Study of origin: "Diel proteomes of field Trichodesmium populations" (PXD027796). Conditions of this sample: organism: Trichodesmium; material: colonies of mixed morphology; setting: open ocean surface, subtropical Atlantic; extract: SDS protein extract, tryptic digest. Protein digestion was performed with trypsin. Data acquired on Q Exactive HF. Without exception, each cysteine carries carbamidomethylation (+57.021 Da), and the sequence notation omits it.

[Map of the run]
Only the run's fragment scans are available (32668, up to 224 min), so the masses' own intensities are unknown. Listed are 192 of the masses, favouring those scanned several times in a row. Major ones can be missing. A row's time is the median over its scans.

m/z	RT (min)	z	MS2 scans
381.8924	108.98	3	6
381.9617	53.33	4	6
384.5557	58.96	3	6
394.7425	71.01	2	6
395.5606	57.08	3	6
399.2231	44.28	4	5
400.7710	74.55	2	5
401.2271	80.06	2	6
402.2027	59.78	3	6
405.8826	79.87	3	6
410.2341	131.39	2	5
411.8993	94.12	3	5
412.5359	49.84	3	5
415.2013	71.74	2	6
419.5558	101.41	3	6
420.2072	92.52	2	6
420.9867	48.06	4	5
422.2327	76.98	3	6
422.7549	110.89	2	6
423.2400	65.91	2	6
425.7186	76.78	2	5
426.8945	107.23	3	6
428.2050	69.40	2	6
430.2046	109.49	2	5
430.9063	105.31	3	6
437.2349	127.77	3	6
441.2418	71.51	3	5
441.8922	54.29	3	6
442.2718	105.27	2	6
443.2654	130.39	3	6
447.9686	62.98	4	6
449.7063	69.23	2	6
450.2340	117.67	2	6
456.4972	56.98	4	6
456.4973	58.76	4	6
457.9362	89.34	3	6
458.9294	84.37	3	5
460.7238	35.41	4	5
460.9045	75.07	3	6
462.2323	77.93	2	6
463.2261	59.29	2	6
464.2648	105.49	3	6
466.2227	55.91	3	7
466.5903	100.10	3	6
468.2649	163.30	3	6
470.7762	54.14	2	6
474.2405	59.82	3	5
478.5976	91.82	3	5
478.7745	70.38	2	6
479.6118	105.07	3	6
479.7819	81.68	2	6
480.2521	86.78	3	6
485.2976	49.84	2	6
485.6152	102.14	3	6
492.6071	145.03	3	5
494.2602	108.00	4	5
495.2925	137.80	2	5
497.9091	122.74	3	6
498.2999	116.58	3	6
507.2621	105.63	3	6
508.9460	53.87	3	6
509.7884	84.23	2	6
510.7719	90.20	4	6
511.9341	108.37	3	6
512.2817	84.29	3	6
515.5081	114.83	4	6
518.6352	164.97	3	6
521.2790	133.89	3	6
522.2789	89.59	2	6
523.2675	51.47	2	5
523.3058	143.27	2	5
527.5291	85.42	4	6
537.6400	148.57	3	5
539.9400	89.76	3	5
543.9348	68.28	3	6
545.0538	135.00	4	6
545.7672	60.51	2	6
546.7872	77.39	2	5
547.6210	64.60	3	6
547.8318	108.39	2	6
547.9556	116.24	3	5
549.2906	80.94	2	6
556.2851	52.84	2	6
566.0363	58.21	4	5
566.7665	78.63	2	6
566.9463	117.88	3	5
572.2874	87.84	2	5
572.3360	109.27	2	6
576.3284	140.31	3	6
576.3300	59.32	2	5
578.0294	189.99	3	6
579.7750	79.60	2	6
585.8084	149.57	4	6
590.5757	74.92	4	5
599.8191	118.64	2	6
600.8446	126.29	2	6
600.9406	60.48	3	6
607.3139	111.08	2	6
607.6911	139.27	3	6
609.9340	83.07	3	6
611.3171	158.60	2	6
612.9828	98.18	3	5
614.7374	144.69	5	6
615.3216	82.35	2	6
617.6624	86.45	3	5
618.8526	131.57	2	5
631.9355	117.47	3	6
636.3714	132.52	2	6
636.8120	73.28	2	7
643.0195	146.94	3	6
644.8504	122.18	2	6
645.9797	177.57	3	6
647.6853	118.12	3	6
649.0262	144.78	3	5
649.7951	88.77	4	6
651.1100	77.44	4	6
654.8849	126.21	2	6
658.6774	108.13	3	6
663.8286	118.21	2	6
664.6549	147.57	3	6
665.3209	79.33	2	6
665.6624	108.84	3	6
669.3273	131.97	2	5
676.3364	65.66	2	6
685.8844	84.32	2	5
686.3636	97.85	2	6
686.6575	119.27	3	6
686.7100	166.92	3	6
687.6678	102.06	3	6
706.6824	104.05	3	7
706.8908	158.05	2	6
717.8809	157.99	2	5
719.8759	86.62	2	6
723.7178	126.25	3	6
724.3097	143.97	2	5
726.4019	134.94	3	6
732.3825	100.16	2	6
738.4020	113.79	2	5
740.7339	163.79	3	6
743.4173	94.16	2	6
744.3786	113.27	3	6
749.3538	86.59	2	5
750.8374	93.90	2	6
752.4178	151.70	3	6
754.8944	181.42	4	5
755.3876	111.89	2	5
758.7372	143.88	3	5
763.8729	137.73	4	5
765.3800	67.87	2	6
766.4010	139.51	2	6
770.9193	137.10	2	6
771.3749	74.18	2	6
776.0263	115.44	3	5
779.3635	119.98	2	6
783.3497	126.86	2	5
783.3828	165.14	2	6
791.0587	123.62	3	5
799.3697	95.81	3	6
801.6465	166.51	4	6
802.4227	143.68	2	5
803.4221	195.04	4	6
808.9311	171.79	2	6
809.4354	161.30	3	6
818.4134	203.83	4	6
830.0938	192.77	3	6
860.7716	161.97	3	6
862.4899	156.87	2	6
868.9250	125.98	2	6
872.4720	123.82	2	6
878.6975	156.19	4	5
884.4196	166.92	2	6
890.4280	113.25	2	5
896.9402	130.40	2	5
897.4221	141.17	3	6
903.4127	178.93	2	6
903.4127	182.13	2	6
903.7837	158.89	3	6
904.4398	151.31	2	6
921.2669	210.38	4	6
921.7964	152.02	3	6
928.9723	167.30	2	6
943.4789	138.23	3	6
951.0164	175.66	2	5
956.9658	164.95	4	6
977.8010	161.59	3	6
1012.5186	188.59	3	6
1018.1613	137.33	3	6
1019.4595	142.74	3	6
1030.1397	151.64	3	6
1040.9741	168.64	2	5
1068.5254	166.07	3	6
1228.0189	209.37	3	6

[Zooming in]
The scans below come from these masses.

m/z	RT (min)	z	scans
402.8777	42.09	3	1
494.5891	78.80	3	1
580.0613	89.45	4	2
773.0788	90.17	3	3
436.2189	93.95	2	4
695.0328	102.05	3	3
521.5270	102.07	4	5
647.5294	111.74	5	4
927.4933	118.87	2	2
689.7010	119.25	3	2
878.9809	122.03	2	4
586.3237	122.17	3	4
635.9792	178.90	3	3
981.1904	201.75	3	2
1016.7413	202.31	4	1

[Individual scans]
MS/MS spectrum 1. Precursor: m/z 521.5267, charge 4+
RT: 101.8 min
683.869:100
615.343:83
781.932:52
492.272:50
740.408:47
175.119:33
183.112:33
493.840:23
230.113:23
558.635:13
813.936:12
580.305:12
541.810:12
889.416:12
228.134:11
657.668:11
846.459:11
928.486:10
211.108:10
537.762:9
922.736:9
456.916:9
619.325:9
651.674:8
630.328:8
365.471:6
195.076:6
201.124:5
Peak labels: 175.119 [y1], 211.108 [b2-17], 228.134 [b2], 230.113 [internal TQ], 492.272 [y8^2], 541.810 [y9^2], 615.343 [y10^2], 619.325 [y15^3], 683.869 [y11^2], 740.408 [y12^2], 781.932 [y13-64^2], 813.936 [y13^2], 928.486 [y15^2]
Rank 1: LNTQM(ox)IHFVPRDNVVQR (99%)

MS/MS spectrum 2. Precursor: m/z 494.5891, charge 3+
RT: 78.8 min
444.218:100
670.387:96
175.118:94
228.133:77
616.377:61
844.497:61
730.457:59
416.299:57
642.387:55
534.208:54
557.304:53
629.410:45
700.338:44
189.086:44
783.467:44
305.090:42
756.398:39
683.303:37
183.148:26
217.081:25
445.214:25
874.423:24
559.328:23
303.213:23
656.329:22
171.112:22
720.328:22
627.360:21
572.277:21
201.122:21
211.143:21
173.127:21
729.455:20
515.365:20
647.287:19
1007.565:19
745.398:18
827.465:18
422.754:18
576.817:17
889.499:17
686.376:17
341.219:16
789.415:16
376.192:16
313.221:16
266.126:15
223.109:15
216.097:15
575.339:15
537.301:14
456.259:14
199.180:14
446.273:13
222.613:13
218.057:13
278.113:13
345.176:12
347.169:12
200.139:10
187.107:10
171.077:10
Peak labels: 171.112 [b2], 175.118 [y1], 200.139 [y3-17^2], 303.213 [y2], 305.090 [internal CGS], 416.299 [y3], 422.754 [y7^2], 515.365 [y4], 629.410 [y5], 656.329 [y11^2], 730.457 [y6], 827.465 [y7-17], 844.497 [y7], 1007.565 [y8]
Rank 1: GLCGSYNTNVIKR (99%)

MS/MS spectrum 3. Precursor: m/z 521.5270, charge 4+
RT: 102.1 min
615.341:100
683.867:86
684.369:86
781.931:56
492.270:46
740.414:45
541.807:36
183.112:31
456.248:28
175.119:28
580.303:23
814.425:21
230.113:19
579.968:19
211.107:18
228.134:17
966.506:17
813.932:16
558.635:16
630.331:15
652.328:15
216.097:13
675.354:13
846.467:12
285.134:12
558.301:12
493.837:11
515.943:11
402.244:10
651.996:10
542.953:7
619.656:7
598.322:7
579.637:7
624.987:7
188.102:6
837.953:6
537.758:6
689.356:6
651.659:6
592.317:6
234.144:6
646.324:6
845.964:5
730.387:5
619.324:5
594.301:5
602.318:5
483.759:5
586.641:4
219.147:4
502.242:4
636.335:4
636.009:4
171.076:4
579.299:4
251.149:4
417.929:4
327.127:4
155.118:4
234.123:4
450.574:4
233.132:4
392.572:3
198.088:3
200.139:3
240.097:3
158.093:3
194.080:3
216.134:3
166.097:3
Same precursor as scan 1 and at about the same time. The peaks in common include scan 1's y1, y8^2, y9^2, y10^2, y11^2, y12^2, y13^2 and y15^3.
Peak labels: 158.093 [y1-17], 175.119 [y1], 188.102 [internal NT-28], 198.088 [internal NT-18], 200.139 [a2], 211.107 [b2-17], 216.097 [internal NT], 228.134 [b2], 230.113 [internal TQ], 251.149 [internal IH], 285.134 [internal HF], 402.244 [y3], 456.248 [y11^3], 483.759 [y8-17^2], 492.270 [y8^2], 541.807 [y9^2], 542.953 [y13^3], 594.301 [b15^3], 598.322 [y5-17], 615.341 [y10^2], 619.324 [y15^3], 619.656 [y15^3 13C], 675.354 [y11-17^2], 683.867 [y11^2], 684.369 [y11^2 13C], 730.387 [y6], 740.414 [y12^2], 781.931 [y13-64^2], 813.932 [y13^2], 966.506 [y8-17]
Rank 1: LNTQM(ox)IHFVPRDNVVQR (99%)

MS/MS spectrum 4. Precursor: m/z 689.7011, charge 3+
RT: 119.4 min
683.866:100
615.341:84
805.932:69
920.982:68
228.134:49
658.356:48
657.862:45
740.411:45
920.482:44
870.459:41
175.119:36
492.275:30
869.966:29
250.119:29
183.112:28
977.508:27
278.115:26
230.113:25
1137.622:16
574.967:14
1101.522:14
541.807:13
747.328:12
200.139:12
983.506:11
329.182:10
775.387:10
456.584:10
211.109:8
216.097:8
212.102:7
Compared with scan 1, the neutral mass is about 16.00 Da lighter. The peaks in common include that scan's b2, y1, y8^2, y9^2, y10^2, y11^2 and y12^2. Shifted by that mass, divided by the ion's charge: scan 1's y13^2 to 805.932, y15^2 to 920.482.
Peak labels: 175.119 [y1], 200.139 [a2], 211.109 [b2-17], 212.102 [internal TQ-18], 216.097 [internal NT], 228.134 [b2], 230.113 [internal TQ], 329.182 [b3], 492.275 [y8^2], 541.807 [y9^2], 615.341 [y10^2], 683.866 [y11^2], 740.411 [y12^2], 775.387 [b13-17^2], 805.932 [y13^2], 869.966 [y14^2], 920.482 [y15^2], 920.982 [y15^2 13C], 977.508 [y16^2]
Rank 1: LNTQMIHFVPRDNVVQR (99%)

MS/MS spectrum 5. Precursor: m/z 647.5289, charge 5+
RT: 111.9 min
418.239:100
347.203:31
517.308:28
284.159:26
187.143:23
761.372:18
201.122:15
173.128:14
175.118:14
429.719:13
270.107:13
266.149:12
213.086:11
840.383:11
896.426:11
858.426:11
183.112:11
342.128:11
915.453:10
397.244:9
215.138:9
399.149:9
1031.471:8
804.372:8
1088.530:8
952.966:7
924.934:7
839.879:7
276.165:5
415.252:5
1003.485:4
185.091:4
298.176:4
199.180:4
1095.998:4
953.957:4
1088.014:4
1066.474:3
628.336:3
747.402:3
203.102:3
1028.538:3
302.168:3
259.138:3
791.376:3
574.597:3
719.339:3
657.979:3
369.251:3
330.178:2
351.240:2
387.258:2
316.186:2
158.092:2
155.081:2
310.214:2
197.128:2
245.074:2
Peak labels: 155.081 [internal GP], 158.092 [y1-17], 173.128 [a2], 175.118 [y1], 183.112 [b2-18], 185.091 [internal SP], 187.143 [internal TI-28], 197.128 [internal TI-18], 201.122 [b2], 203.102 [internal TT], 213.086 [internal PD], 215.138 [internal TI], 245.074 [internal DE], 259.138 [y2-17], 270.107 [internal GPD], 276.165 [y2], 284.159 [b3-18], 298.176 [internal TTI-18], 302.168 [b3], 316.186 [internal TTI], 330.178 [y3-17], 342.128 [internal PDE], 347.203 [y3], 387.258 [a4], 397.244 [b4-18], 399.149 [internal GPDE], 415.252 [b4], 418.239 [y4], 429.719 [y8^2], 517.308 [y5], 628.336 [y6-18], 761.372 [y7], 858.426 [y8], 915.453 [y9], 1028.538 [y10]
Rank 1: VTTIIGYGSPNKADTHDVHGAALGPDEVAATR (45%); else VTTLIGYGSPNKADTHDVHGAALGPDEVAATR (45%)
The I/L forms fit the peaks equally well.

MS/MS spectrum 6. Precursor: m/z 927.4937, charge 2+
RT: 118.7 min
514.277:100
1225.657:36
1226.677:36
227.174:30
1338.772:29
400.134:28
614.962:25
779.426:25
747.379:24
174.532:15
Peak labels: 400.134 [b3-17], 514.277 [y4], 779.426 [y6], 1225.657 [y10], 1338.772 [y11]
Rank 1: QCQVLSFIVHKPNQR (90%)

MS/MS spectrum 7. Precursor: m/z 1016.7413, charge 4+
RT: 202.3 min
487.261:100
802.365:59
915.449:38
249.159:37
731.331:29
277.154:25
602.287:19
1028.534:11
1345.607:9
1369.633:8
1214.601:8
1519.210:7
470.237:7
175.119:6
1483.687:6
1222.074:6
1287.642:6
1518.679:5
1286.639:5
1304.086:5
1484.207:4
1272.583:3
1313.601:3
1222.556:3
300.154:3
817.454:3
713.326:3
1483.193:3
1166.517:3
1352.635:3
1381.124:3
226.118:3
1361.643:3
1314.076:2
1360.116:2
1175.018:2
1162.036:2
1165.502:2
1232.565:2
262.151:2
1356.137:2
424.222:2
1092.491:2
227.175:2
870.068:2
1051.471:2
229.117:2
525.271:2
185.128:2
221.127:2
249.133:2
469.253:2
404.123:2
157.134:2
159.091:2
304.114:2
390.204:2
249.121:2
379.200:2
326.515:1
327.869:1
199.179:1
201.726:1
Peak labels: 157.134 [internal AI-28], 175.119 [y1], 185.128 [internal AI], 199.179 [internal II-28], 221.127 [internal FT-28], 226.118 [internal PQ], 227.175 [internal II], 229.117 [internal ID], 249.121 [internal FT], 249.159 [a2], 262.151 [y2], 277.154 [b2], 300.154 [internal IDA], 304.114 [internal SES], 390.204 [y3], 404.123 [internal CDQ], 424.222 [b3], 469.253 [y4-18], 470.237 [y4-17], 487.261 [y4], 525.271 [b4], 602.287 [y5], 713.326 [y6-18], 731.331 [y6], 802.365 [y7], 915.449 [y8], 1028.534 [y9], 1214.601 [y11], 1304.086 [b23-17^2], 1360.116 [b24-18^2], 1483.193 [b26^2], 1483.687 [b26^2 13C]
Rank 1: YLFTSESVTEGHPDKICDQISDTIIDAILAQ(deam)DPQSR (90%)

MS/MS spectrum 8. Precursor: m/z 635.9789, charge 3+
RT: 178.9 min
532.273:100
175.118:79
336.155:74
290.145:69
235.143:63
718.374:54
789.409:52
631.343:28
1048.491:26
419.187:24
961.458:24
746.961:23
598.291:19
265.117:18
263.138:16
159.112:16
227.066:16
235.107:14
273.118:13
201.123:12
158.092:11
Peak labels: none
Rank 1: unidentified

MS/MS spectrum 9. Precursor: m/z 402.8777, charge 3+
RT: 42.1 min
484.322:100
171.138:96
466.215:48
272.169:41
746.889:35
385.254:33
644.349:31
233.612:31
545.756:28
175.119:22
Peak labels: 175.119 [y1], 233.612 [b4^2], 272.169 [y2], 385.254 [y3], 466.215 [b4], 484.322 [y4], 644.349 [y5]
Rank 1: GRHDPCVLPR (99%)

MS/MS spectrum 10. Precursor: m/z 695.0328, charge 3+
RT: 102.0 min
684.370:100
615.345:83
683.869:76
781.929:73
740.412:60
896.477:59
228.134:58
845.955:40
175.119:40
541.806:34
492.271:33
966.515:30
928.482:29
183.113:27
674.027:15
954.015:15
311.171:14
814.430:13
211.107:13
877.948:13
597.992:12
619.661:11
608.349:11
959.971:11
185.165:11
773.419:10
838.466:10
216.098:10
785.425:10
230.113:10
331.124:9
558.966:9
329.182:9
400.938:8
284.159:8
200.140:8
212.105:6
Same neutral mass as scan 1, in a different charge state and at about the same time. Shared peaks include that scan's b2, y1, y8^2, y9^2, y11^2, y12^2 and y15^2.
Peak labels: 175.119 [y1], 200.140 [a2], 211.107 [b2-17], 212.105 [internal TQ-18], 216.098 [internal NT], 228.134 [b2], 230.113 [internal TQ], 311.171 [b3-18], 329.182 [b3], 492.271 [y8^2], 541.806 [y9^2], 683.869 [y11^2], 684.370 [y11^2 13C], 740.412 [y12^2], 896.477 [y15-64^2], 928.482 [y15^2], 966.515 [y8-17]
Rank 1: LNTQM(ox)IHFVPRDNVVQR (99%)

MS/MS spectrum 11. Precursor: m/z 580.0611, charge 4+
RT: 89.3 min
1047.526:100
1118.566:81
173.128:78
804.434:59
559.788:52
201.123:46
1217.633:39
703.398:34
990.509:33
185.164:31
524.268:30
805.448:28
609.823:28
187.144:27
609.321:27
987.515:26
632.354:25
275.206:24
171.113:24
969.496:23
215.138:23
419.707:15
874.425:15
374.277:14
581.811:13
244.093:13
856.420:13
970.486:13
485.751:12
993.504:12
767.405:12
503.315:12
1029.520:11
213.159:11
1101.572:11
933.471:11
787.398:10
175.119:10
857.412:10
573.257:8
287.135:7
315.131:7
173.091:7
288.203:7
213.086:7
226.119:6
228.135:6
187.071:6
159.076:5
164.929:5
Peak labels: none
Rank 1: none found

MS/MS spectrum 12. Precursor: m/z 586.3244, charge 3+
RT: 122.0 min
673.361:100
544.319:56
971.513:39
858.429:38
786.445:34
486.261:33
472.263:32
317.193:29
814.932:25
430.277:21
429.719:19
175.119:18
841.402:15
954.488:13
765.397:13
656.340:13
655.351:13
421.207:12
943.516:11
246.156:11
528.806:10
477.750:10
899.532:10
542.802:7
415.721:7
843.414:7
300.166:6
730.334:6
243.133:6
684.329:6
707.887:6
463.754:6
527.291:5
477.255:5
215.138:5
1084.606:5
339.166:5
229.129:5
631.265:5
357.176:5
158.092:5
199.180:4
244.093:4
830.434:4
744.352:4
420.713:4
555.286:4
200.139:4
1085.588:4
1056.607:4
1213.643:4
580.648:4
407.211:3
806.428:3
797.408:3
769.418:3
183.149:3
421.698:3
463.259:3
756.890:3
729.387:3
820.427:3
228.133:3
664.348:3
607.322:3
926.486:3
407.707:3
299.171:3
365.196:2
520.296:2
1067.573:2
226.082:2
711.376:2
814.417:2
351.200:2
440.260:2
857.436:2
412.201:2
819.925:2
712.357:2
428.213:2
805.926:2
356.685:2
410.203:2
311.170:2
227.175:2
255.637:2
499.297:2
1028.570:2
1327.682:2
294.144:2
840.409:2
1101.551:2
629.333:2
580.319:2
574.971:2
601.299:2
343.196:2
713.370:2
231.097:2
Peak labels: 158.092 [y1-17], 175.119 [y1], 199.180 [internal LI-28], 200.139 [internal NL-28], 215.138 [internal EL-28], 226.082 [internal EN-18], 227.175 [internal LI], 228.133 [internal NL], 229.129 [y2-17], 231.097 [internal ET], 243.133 [internal EL], 244.093 [internal EN], 246.156 [y2], 299.171 [internal NLA], 300.166 [y3-17], 317.193 [y3], 339.166 [internal IEN-18], 343.196 [b3], 356.685 [b6-17^2], 357.176 [internal IEN], 365.196 [b6^2], 420.713 [b7-18^2], 421.207 [b7-17^2], 428.213 [internal ENLA], 429.719 [b7^2], 430.277 [y4], 477.255 [b8-18^2], 477.750 [b8-17^2], 486.261 [b8^2], 499.297 [b4], 527.291 [y5-17], 542.802 [b9^2], 544.319 [y5], 580.319 [p-18^3], 580.648 [p-17^3], 607.322 [b10^2], 655.351 [y6-18], 656.340 [y6-17], 664.348 [b11^2], 673.361 [y6], 707.887 [y12^2], 711.376 [b6-18], 712.357 [b6-17], 729.387 [b6], 756.890 [y13-17^2], 765.397 [y13^2], 769.418 [y7-17], 786.445 [y7], 805.926 [y14-18^2], 806.428 [y14-18^2 13C], 814.932 [y14^2], 830.434 [a7], 841.402 [b7-17], 858.429 [b7], 899.532 [y8], 943.516 [a8], 954.488 [b8-17], 971.513 [b8], 1028.570 [y9], 1056.607 [a9], 1067.573 [b9-17], 1084.606 [b9], 1213.643 [b10], 1327.682 [b11]
Rank 1: KVDRETELIENLAAR (99%)

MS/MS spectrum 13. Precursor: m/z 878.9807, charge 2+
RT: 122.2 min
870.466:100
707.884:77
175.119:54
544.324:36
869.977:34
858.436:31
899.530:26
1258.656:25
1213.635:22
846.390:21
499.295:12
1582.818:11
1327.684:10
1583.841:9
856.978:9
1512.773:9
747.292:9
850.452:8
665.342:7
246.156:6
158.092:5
The same neutral mass as scan 12, in a different charge state and at about the same time. The peaks in common include scan 12's b7, b10, b11, y1, y2, y5, y8 and y12^2.
Peak labels: 158.092 [y1-17], 175.119 [y1], 246.156 [y2], 499.295 [b4], 544.324 [y5], 707.884 [y12^2], 858.436 [b7], 869.977 [p-18^2], 870.466 [p-17^2], 899.530 [y8], 1213.635 [b10], 1258.656 [y11], 1327.684 [b11], 1512.773 [y13-17], 1582.818 [b14]
Rank 1: KVDRETELIENLAAR (99%)

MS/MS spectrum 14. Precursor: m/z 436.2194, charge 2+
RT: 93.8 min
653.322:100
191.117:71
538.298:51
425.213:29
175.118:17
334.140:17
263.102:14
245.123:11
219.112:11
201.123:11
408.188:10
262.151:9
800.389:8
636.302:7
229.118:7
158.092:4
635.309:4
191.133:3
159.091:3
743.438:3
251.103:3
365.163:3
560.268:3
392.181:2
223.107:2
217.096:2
Peak labels: 158.092 [y1-17], 175.118 [y1], 191.117 [a2], 201.123 [internal DL-28], 219.112 [b2], 223.107 [internal YS-28], 229.118 [internal DL], 245.123 [y2-17], 251.103 [internal YS], 262.151 [y2], 263.102 [internal FD], 334.140 [b3], 392.181 [internal DLY], 408.188 [y3-17], 425.213 [y3], 538.298 [y4], 635.309 [y5-18], 636.302 [y5-17], 653.322 [y5], 800.389 [y6]
Rank 1: AFDLYSR (75%); else AFDIYSR (25%)
The I/L forms fit the peaks equally well.

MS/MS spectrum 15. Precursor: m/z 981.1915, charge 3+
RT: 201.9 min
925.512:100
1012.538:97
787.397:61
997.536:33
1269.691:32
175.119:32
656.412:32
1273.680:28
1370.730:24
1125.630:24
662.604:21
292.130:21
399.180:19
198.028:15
Peak labels: 175.119 [y1], 292.130 [internal YQ], 399.180 [b3], 656.412 [y6], 787.397 [b6], 925.512 [y9], 997.536 [b8], 1012.538 [y10], 1125.630 [y11], 1269.691 [y13], 1273.680 [b10], 1370.730 [y14]
Rank 1: NFHLFQPLLYQVATGSLSPGDIASPLR (90%)

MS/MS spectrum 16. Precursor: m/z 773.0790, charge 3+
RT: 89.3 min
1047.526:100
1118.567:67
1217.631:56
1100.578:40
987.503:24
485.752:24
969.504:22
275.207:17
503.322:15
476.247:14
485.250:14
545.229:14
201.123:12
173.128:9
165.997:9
Peak labels: none
Rank 1: no confident match

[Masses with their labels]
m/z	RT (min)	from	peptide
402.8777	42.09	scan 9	GRHDPCVLPR
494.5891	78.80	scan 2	GLCGSYNTNVIKR
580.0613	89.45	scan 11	unassigned
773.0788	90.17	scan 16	unassigned
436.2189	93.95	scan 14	AFDLYSR (I or L uncertain)
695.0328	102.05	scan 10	LNTQM(ox)IHFVPRDNVVQR
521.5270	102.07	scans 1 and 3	LNTQM(ox)IHFVPRDNVVQR
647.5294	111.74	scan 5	VTTIIGYGSPNKADTHDVHGAALGPDEVAATR (I or L uncertain)
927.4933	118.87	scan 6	QCQVLSFIVHKPNQR
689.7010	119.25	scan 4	LNTQMIHFVPRDNVVQR
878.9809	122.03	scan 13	KVDRETELIENLAAR
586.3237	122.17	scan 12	KVDRETELIENLAAR
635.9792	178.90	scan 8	unassigned
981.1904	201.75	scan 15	NFHLFQPLLYQVATGSLSPGDIASPLR
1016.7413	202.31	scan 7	YLFTSESVTEGHPDKICDQISDTIIDAILAQ(deam)DPQSR